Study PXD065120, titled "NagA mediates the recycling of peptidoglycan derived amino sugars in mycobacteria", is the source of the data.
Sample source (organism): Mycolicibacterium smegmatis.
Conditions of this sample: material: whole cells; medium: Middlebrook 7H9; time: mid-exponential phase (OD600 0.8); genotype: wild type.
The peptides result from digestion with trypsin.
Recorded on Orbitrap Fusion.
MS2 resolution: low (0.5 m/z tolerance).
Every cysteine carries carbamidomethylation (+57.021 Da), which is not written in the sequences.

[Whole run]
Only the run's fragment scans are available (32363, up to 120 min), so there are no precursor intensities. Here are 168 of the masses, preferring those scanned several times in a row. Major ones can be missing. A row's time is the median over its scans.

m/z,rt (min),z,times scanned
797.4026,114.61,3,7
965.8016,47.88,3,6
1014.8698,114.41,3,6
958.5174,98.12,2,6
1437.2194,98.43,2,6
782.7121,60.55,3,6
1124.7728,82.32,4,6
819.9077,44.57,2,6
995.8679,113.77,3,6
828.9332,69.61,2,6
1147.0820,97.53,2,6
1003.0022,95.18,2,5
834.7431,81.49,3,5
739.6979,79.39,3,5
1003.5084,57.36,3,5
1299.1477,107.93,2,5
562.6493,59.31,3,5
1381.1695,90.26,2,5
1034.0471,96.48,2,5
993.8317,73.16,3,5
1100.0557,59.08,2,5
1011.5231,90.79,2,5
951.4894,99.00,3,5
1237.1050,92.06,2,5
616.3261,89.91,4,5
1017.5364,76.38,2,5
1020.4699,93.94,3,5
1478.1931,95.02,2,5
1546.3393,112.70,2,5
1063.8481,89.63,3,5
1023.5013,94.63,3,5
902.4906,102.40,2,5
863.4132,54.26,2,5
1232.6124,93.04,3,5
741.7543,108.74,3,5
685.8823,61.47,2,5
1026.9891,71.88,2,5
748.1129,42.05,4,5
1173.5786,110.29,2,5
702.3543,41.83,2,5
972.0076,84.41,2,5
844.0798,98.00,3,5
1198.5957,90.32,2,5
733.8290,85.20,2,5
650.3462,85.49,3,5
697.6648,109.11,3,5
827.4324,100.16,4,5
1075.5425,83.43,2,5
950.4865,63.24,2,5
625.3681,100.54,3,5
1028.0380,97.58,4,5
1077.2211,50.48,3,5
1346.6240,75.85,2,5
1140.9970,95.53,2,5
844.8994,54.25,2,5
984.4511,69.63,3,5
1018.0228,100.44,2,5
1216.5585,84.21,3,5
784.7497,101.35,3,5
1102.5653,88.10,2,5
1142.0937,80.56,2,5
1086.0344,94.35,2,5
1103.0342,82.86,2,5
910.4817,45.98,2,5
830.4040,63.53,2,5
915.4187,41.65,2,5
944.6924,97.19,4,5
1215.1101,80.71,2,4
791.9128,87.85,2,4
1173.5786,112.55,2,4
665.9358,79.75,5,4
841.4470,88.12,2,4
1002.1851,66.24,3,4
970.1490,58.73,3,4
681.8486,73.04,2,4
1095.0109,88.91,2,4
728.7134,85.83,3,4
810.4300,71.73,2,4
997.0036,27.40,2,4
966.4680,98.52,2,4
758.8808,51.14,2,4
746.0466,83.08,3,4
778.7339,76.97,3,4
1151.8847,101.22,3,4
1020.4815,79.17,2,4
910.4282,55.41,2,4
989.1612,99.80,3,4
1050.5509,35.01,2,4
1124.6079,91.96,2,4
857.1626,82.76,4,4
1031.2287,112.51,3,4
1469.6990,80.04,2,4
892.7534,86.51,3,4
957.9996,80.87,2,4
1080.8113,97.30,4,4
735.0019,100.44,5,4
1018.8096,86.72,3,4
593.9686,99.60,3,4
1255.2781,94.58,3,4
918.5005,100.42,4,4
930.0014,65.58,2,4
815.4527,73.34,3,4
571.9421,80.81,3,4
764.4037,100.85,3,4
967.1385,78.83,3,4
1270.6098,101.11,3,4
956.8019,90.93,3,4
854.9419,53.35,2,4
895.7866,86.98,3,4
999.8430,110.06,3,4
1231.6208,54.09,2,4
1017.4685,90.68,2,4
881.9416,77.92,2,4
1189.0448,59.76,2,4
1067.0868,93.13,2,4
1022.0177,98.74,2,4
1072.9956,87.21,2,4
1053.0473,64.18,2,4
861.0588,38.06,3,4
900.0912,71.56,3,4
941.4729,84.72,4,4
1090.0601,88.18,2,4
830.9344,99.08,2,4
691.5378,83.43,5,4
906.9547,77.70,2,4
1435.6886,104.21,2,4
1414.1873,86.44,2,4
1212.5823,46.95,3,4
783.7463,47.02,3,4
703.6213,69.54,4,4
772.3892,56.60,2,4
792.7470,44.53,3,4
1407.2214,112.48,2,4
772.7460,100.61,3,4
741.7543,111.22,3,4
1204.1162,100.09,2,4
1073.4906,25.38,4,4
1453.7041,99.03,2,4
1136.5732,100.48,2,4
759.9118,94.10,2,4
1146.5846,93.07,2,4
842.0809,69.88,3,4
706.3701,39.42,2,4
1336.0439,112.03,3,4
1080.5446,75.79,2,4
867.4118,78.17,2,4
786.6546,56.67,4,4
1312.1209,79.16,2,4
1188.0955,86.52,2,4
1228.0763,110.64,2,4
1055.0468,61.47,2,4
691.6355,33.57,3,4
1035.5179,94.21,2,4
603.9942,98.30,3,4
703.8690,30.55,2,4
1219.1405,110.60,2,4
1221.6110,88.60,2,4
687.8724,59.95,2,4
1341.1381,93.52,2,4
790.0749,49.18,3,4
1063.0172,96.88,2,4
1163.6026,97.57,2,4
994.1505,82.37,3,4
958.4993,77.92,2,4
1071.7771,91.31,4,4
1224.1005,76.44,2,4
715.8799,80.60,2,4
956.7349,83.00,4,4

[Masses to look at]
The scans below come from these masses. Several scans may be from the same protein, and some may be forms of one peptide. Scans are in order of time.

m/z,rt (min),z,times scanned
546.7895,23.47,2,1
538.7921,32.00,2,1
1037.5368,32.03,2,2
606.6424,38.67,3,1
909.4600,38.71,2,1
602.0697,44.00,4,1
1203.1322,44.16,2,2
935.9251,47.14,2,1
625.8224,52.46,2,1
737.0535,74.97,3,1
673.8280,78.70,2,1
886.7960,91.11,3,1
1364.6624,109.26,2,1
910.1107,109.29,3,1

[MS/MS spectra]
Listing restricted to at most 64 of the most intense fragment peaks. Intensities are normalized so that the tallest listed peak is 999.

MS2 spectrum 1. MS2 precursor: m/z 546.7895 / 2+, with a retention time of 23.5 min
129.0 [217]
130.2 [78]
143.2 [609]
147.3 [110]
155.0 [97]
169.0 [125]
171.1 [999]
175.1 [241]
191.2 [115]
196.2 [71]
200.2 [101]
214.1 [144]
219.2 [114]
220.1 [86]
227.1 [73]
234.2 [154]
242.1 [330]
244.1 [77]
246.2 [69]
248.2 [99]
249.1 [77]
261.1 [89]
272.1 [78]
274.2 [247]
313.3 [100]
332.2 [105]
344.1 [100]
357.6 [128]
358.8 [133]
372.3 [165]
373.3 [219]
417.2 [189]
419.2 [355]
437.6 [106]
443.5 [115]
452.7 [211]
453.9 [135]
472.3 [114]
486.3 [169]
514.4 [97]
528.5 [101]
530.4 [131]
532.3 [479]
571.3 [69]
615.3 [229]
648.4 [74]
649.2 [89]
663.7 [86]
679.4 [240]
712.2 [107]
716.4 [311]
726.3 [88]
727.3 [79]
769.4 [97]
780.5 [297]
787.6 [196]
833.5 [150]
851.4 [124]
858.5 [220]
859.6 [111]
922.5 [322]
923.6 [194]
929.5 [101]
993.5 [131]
Annotation: y2 +SK (234.2); y4 +GQ (419.2); y5 +L (532.3); y6 +M[Oxidation] (679.4); y7 +T (780.5); y8 +A (851.4); y9 +A (922.5); y10 +A (993.5); b2 +VA (171.1); b3 +A (242.1); b4 +A (313.3); y1-H2O (129.0); y8-H2O (833.5); b10-NH3 (929.5); a2 (143.2); a3 (214.1); y9 isotope (923.6)
Top hit: VAAATM[Oxidation]LGQSK
Match confidence: very strong, 99%
Close rivals: none in contention

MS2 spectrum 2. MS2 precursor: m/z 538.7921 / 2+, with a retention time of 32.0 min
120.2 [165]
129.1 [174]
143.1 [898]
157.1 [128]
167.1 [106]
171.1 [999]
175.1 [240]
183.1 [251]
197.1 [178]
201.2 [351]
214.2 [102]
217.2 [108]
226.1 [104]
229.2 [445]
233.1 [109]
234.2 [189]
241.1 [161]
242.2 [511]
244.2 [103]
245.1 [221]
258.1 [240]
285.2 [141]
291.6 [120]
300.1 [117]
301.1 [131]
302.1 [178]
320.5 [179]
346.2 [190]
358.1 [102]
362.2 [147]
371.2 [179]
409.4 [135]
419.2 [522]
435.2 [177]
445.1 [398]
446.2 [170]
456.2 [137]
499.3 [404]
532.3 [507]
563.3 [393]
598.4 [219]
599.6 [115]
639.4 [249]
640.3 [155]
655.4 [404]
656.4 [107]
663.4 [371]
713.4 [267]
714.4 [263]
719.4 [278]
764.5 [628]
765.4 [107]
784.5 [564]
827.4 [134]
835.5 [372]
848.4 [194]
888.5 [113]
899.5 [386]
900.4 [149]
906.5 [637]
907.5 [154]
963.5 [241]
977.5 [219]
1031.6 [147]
Compared with scan 1, this peptide measures about 15.99 Da lighter. The peaks in common include scan 1's b2, b3, y2, y4 and y5. Moved by the same mass: that scan's y6 to 663.4, y7 to 764.5, y8 to 835.5, y9 to 906.5, y10 to 977.5.
Annotation: y2 +SK (234.2); y3 +Q (362.2); y4 +G (419.2); y5 +L (532.3); y6 +M (663.4); y7 +T (764.5); y8 +A (835.5); y9 +A (906.5); y10 +A (977.5); b2 +VA (171.1); b3 +A (242.2); y1-H2O (129.1); y2-NH3 (217.2); y9-H2O (888.5); a2 (143.1); a3 (214.2); a4 (285.2); y7 isotope (765.4); y9 isotope (907.5)
Top hit: VAAATMLGQSK
Match confidence: very strong, 99%
Close rivals: none in contention

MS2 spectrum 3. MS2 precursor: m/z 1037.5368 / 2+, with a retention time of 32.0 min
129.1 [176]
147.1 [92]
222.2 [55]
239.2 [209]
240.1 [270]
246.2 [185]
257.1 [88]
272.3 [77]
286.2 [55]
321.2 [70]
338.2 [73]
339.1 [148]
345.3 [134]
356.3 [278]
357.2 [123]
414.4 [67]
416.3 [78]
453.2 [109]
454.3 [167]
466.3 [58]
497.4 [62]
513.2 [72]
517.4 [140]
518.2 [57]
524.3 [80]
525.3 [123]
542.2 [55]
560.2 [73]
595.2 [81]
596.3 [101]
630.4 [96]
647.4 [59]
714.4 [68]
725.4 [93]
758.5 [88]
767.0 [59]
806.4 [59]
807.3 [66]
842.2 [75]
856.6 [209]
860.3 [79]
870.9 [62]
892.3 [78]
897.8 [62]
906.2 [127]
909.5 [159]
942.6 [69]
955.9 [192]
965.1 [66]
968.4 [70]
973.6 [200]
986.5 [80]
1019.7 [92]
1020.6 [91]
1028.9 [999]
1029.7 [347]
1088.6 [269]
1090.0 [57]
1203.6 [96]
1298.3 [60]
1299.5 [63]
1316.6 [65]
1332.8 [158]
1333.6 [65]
Annotation: y1 +K (147.1); y2 +V (246.2); y3 +V (345.3); y4 +A (416.3); y5 +T (517.4); y6 +I (630.4); y7 +K (758.5); y11 (1088.6); y12 +D (1203.6); y13 +E (1332.8); y15++ +AE (767.0); y18++ +VDA (909.5); y19++ +K (973.6); b2 +QK (257.1); b3 +V (356.3); b9 (986.5); b13 (1316.6); y1-H2O (129.1); y8-NH3 (856.6); b2-H2O (239.2); b2-NH3 (240.1); b3-H2O (338.2); b3-NH3 (339.1); b4-H2O (453.2); b4-NH3 (454.3); b5-H2O (524.3); b5-NH3 (525.3); b6-H2O (595.2); b6-NH3 (596.3); b7-NH3 (725.4); b9-H2O (968.4); b13-NH3 (1299.5); a7 (714.4); p-H2O++ (1028.9); y5 isotope (518.2); y13 isotope (1333.6)
Top hit: QKVDAAEEDGGTDKITAVVK
Match confidence: very strong, 99%
Close rivals: none in contention

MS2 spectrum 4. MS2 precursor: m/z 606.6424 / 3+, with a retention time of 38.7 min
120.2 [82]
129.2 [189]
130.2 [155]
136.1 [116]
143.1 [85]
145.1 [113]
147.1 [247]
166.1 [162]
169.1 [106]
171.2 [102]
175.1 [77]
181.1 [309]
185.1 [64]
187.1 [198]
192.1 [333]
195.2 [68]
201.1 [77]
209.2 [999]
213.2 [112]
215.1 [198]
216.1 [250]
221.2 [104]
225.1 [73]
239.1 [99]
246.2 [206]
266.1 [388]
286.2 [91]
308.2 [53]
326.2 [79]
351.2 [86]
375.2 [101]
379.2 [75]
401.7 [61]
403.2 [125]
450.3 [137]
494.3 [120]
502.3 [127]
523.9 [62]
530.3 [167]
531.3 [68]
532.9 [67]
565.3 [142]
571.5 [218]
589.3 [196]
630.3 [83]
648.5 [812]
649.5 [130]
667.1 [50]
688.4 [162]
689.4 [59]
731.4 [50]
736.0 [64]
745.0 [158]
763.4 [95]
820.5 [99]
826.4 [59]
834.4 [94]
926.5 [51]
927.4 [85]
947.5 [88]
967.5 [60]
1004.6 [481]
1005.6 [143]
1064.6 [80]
Relative to scan 3, the neutral mass is about 256.15 Da lighter. Recurring here: scan 3's y1, y2 and y6.
Annotation: y1 +K (147.1); y2 +V (246.2); y6 (630.3); y13++ (667.1); y14++ +E (731.4); b2 +VD (215.1); b3 +A (286.2); y1-H2O (129.2); b9-H2O (826.4); a2 (187.1)
Top hit: VDAAEEDGGTDKITAVVK
Match confidence: strong, 90%
Close rivals: none in contention

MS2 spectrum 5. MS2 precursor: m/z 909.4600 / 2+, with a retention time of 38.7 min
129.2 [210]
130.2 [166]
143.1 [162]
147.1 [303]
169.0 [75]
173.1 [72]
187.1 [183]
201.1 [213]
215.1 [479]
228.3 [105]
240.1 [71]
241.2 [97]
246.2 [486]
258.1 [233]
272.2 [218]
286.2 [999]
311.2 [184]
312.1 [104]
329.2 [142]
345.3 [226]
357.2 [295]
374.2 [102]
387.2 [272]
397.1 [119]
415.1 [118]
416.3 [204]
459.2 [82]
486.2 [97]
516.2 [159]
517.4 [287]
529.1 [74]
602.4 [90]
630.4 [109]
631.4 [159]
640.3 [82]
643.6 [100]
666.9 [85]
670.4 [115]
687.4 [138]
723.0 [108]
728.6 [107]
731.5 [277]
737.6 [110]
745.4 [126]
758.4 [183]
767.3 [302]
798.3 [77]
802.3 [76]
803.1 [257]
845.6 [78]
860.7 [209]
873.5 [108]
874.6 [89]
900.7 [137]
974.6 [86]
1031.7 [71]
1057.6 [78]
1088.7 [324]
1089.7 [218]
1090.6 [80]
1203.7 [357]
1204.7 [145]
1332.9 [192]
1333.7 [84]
Same neutral mass as scan 4, at another charge and at about the same time. Shared peaks include scan 4's b2, b3, y1, y2, y6, y13++ and y14++.
Annotation: y1 +K (147.1); y2 +V (246.2); y3 +V (345.3); y4 +A (416.3); y5 +T (517.4); y6 +I (630.4); y8 +DK (873.5); y9 +T (974.6); y10 +G (1031.7); y10++ (516.2); y11 +G (1088.7); y12 +D (1203.7); y12++ (602.4); y13 +E (1332.9); y13++ (666.9); y14++ +E (731.5); y15++ +A (767.3); y16++ +A (802.3); b2 +VD (215.1); b3 +A (286.2); b4 +A (357.2); b5 +E (486.2); y1-H2O (129.2); y2-H2O (228.3); a2 (187.1); a3 (258.1); a4 (329.2); p-H2O++ (900.7); y11 isotope (1089.7); y12 isotope (1204.7); y13 isotope (1333.7)
Top hit: VDAAEEDGGTDKITAVVK
Match confidence: very strong, 99%
Close rivals: none in contention

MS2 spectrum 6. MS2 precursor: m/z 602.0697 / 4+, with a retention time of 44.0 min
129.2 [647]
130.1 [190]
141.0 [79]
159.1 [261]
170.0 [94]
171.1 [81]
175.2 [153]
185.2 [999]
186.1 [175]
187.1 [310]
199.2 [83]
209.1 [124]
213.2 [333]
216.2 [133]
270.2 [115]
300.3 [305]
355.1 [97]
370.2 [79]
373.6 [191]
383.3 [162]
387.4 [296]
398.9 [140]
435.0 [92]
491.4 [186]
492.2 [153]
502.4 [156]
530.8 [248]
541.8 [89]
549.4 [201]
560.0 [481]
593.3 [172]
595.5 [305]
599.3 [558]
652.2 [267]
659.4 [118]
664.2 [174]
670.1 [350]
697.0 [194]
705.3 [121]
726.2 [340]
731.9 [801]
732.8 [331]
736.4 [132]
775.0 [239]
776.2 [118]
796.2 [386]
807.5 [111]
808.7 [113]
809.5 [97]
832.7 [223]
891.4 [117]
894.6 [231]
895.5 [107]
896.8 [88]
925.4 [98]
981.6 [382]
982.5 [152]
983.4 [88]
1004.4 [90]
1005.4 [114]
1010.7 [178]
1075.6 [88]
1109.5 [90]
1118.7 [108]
Annotation: y1 +R (175.2); y3 +VL (387.4); y4 +D (502.4); y5 +P (599.3); y5++ (300.3); y6 +H (736.4); y7 +A (807.5); y8 +S (894.6); y9 +S (981.6); y9++ (491.4); y10 +H (1118.7); y10++ (560.0); y11++ +A (595.5); y12++ +L (652.2); y14++ +FV (775.0); y15++ +D (832.7); y16++ +K (896.8); y19+++ +TGG (670.1); y21+++ +GE (731.9); b2 +LV (213.2); b3 +G (270.2); y3-NH3 (370.2); a2 (185.2); y19++ or b10 (1004.4); y8 isotope (895.5); y9 isotope (982.5)
Top hit: LVGETGGKDFVLAHSSAHPDVLR
Match confidence: very strong, 99%
Close rivals: none in contention

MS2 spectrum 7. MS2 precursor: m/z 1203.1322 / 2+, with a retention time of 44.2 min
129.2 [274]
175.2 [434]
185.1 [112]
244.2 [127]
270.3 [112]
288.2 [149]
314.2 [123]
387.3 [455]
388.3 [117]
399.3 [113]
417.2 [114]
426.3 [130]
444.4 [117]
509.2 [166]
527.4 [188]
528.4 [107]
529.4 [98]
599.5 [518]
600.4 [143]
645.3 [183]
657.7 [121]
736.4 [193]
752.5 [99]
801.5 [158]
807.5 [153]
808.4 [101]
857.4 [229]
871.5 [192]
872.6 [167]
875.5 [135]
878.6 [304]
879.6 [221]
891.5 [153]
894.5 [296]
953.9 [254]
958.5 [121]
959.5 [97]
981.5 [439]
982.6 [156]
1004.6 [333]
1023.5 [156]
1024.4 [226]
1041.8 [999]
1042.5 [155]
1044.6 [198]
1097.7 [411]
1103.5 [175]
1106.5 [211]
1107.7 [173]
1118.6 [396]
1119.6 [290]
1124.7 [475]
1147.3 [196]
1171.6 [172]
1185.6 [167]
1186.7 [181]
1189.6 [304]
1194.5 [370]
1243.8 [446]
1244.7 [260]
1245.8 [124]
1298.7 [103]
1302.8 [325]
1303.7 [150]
Same neutral mass as scan 6, at another charge and at about the same time. Recurring here: that scan's y1, y3, y5, y6, y7, y8, y9 and y10.
Annotation: y1 +R (175.2); y2 +L (288.2); y3 +V (387.3); y5 +PD (599.5); y6 +H (736.4); y7 +A (807.5); y8 +S (894.5); y9 +S (981.5); y10 +H (1118.6); y11 +A (1189.6); y12 +L (1302.8); b3 +LVG (270.3); b4 +E (399.3); b9 (857.4); b10 +F (1004.6); b11 +V (1103.5); y11-H2O (1171.6); a2 (185.1); p-H2O++ (1194.5); y3 isotope (388.3); y5 isotope (600.4); y7 isotope (808.4); y9 isotope (982.6); y10 isotope (1119.6); y12 isotope (1303.7)
Top hit: LVGETGGKDFVLAHSSAHPDVLR
Match confidence: very strong, 99%
Close rivals: none in contention

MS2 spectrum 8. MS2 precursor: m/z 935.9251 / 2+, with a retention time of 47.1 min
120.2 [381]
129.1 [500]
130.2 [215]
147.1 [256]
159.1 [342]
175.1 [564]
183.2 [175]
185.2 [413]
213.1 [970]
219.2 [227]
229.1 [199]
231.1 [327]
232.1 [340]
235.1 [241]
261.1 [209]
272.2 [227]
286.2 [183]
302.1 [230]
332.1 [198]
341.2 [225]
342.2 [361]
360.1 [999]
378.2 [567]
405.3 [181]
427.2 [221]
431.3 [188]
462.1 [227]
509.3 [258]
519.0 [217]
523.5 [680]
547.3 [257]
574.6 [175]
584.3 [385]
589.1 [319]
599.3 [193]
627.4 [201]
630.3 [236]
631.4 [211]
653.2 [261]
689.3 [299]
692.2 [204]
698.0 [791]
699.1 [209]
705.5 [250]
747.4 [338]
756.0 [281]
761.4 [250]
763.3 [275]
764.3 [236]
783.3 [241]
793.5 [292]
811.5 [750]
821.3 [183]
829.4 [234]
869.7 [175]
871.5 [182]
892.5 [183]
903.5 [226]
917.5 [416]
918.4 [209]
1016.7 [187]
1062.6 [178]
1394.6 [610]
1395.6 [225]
Annotation: y2 +EA (219.2); y5 +PHM (584.3); y6 +Y (747.4); y12 (1394.6); y12++ (698.0); y15++ +TFV (871.5); b2 +ET (231.1); b3 +F (378.2); b13++ (761.4); y3-H2O (332.1); b2-H2O (213.1); b3-H2O (360.1); imm. F (120.2); y12 isotope (1395.6)
Top hit: ETFVPPTNHTYPHMEA
Match confidence: very strong, 99%
Close rivals: none in contention

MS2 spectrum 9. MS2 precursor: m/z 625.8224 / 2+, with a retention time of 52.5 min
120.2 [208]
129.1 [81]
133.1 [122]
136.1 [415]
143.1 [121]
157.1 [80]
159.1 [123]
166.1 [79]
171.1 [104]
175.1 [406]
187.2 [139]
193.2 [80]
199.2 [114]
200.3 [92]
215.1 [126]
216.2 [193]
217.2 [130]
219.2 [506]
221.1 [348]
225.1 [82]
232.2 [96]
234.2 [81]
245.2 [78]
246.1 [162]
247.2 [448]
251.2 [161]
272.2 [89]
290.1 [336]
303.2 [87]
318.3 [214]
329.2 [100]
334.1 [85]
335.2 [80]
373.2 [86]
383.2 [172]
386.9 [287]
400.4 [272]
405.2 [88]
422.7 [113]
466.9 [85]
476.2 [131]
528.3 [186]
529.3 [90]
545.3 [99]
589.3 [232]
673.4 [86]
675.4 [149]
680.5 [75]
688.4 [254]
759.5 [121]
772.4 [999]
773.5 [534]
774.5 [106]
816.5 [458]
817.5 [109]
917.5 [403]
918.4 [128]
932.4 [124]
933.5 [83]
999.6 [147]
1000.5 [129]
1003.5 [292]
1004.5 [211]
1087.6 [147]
Annotation: y1 +R (175.1); y2 +D (290.1); y3 +D (405.2); y4 +A (476.2); y5 +I (589.3); y6 +V (688.4); y7 +A (759.5); y8 +G (816.5); y9 +T (917.5); y11 +GL (1087.6); b2 +YG (221.1); b3 +L (334.1); y1-H2O (157.1); y2-H2O (272.2); b6-H2O (545.3); a2 (193.2); y8 isotope (817.5); y9 isotope (918.4)
Top hit: YGLTGAVIADDR
Match confidence: very strong, 99%
Close rivals: none in contention

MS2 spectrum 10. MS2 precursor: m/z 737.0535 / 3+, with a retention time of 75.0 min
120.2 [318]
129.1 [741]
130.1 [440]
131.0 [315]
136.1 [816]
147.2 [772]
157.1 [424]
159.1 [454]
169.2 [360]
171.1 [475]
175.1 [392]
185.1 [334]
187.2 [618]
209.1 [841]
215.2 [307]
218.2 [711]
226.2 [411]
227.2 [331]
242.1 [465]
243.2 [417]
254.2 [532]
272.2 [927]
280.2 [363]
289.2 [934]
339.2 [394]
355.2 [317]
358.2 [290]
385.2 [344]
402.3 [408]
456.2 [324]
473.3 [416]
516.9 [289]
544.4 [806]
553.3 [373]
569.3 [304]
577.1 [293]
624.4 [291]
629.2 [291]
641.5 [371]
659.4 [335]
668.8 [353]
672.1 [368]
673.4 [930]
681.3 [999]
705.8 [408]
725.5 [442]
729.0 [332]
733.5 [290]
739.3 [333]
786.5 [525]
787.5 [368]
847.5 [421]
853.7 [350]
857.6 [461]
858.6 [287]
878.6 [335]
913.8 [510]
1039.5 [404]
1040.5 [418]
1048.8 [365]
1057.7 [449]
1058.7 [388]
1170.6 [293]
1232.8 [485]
Annotation: y1 +K (147.2); y2 +A (218.2); y3 +A (289.2); y4 +I (402.3); y5 +A (473.3); y6 +A (544.4); y7 +E (673.4); y8 +I (786.5); y9 +A (857.6); y15++ (705.8); y22++ (1048.8); b2 +LG (171.1); b3 +T (272.2); b13++ (641.5); y1-H2O (129.1); b3-H2O (254.2); y9 isotope (858.6)
Top hit: LGTLTNAEHADASAAIEAAIAAK
Match confidence: very strong, 99%
Close rivals: none in contention

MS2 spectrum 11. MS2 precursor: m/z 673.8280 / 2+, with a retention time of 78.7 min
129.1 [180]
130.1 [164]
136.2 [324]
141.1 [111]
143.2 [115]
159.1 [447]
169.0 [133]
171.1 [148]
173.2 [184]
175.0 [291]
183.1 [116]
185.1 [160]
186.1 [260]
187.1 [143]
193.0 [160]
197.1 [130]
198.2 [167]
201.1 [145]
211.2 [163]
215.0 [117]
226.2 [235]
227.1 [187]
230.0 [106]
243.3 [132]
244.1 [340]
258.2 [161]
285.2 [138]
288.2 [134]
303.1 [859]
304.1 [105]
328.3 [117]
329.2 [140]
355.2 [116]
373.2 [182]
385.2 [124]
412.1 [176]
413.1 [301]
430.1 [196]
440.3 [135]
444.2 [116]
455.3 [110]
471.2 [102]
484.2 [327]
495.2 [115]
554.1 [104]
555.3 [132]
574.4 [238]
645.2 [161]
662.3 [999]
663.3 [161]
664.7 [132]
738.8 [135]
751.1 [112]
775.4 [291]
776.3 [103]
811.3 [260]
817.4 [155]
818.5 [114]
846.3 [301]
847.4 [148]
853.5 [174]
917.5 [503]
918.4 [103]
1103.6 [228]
Annotation: y1 +R (175.0); y2 +Q (303.1); y5 +PFD (662.3); y6 +L (775.4); y7 +A (846.3); y8 +A (917.5); y9 +W (1103.6); b2 +QD (244.1); b3 +W (430.1); y2-H2O (285.2); b3-H2O (412.1); b3-NH3 (413.1); b4-NH3 (484.2); b5-H2O (554.1); b5-NH3 (555.3); p-H2O++ (664.7); imm. W (159.1); y5 isotope (663.3); y6 isotope (776.3); y7 isotope (847.4); y8 isotope (918.4)
Top hit: QDWAALPFDQR
Match confidence: very strong, 99%
Close rivals: none in contention

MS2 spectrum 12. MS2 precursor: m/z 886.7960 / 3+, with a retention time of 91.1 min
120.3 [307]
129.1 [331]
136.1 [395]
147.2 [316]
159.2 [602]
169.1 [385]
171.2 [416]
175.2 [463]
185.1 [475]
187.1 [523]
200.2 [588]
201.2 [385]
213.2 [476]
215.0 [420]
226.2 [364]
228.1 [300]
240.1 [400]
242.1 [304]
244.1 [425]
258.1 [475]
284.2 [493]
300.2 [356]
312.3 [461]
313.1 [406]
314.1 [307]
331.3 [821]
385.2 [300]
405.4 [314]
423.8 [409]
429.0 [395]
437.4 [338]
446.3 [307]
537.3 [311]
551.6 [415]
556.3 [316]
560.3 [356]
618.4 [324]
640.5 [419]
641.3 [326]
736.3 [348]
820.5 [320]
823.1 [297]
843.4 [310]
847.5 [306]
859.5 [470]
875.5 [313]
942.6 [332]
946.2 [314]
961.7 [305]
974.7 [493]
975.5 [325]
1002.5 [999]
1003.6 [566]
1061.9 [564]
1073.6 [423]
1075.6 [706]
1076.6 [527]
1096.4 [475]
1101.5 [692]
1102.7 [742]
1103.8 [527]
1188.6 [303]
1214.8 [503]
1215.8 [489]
Annotation: y1 +K (147.2); y2 +P (244.1); y3 +S (331.3); y9 (859.5); y10 +D (974.7); y11 +T (1075.6); y12 +I (1188.6); b5 (640.5); b8 +FSQ (1002.5); b9++ +V (551.6); b10 +I (1214.8); b12++ +QQ (736.3); b14++ +IT (843.4); y2-H2O (226.2); a2 (242.1); a1 or y1-H2O (129.1); imm. F (120.3); y10 isotope (975.5); b8 isotope (1003.6); y11 isotope (1076.6)
Top hit: RLQIEFSQVIQQITDGEGGEVSPK
Match confidence: very strong, 99%
Close rivals: none in contention

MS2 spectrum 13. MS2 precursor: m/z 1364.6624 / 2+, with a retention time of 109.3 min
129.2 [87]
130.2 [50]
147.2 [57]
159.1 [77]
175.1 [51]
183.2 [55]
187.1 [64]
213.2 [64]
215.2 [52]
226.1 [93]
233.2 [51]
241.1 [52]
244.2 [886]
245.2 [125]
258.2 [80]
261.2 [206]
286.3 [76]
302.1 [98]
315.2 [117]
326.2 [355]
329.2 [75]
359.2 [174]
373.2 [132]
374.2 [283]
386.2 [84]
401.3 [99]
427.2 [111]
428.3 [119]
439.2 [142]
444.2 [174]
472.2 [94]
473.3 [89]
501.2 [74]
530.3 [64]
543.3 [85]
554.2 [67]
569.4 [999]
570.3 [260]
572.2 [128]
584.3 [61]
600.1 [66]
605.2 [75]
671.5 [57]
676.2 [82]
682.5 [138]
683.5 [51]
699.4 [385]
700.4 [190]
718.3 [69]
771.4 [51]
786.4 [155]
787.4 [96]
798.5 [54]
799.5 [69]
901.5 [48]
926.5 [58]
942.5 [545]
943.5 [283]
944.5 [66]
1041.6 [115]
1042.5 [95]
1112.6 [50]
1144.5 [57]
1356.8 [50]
Annotation: y1 +K (147.2); y2 +P (244.2); y3 +D (359.2); y5 +PI (569.4); y6 +L (682.5); y8 +PY (942.5); y9 +V (1041.6); b2 +VD (215.2); b3 +A (286.3); b4 +D (401.3); b5 +A (472.2); b6 +A (543.3); b8 +GA (671.5); b9 +D (786.4); y1-H2O (129.2); a2 (187.1); a3 (258.2); a4 (373.2); a5 (444.2); imm. W (159.1); y5 isotope (570.3); y6 isotope (683.5); b9 isotope (787.4); y8 isotope (943.5); y9 isotope (1042.5)
Top hit: VDADAAGADMDDILWQVPYLPIDPK
Match confidence: very strong, 99%
Close rivals: none in contention

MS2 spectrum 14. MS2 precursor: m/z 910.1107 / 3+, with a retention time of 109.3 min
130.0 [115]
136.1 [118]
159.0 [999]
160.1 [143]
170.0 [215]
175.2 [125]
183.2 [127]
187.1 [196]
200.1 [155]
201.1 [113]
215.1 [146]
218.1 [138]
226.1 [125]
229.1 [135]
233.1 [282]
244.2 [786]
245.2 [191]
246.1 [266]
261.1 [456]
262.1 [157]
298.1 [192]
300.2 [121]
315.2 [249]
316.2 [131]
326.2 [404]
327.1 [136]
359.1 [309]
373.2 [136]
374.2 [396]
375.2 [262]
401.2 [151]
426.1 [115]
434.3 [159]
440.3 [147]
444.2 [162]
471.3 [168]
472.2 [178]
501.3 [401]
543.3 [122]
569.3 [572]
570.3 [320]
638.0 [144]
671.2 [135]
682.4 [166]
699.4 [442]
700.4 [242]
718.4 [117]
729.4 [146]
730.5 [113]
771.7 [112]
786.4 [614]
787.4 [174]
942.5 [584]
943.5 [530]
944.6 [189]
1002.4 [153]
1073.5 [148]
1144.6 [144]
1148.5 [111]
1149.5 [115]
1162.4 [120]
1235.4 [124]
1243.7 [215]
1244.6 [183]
Same neutral mass as scan 13, in a different charge state and at about the same time. Shared peaks include scan 13's b6, b8, b9, y2, y3, y5, y6 and y8.
Annotation: y2 +PK (244.2); y3 +D (359.1); y5 +PI (569.3); y6 +L (682.4); y8 +PY (942.5); b2 +VD (215.1); b4 +AD (401.2); b6 +AA (543.3); b8 +GA (671.2); b9 +D (786.4); y2-H2O (226.1); a2 (187.1); a5 (444.2); b5 or y4 (472.2); imm. Y (136.1); imm. W (159.0); b9 isotope (787.4)
Top hit: VDADAAGADMDDILWQVPYLPIDPK
Match confidence: strong, 90%
Close rivals: none in contention

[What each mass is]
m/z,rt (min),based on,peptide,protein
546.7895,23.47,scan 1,VAAATM[Oxidation]LGQSK,rocA
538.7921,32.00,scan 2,VAAATMLGQSK,rocA
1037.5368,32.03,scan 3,QKVDAAEEDGGTDKITAVVK,leuA
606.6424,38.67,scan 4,VDAAEEDGGTDKITAVVK,leuA
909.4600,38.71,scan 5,VDAAEEDGGTDKITAVVK,leuA
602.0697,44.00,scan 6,LVGETGGKDFVLAHSSAHPDVLR,rocA
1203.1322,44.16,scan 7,LVGETGGKDFVLAHSSAHPDVLR,rocA
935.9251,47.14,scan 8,ETFVPPTNHTYPHMEA,rocA
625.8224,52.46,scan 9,YGLTGAVIADDR,rocA
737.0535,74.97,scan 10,LGTLTNAEHADASAAIEAAIAAK,rocA
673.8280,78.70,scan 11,QDWAALPFDQR,rocA
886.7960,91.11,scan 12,RLQIEFSQVIQQITDGEGGEVSPK,leuA
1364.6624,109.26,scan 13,VDADAAGADMDDILWQVPYLPIDPK,leuA
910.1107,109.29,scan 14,VDADAAGADMDDILWQVPYLPIDPK,leuA

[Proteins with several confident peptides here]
- Scans 1, 2, 6, 7, 8, 9, 10 and 11: 6 peptides of L-glutamate gamma-semialdehyde dehydrogenase (rocA, I7GET1). These scans cover residues 70-103, 122-132, 290-312, 454-465 and 527-542 of its 542 residues.
- Scans 3, 4, 5, 12, 13 and 14: 4 peptides of 2-isopropylmalate synthase (leuA, I7GGA0). These scans cover residues 390-414, 450-473 and 495-514 of its 602 residues.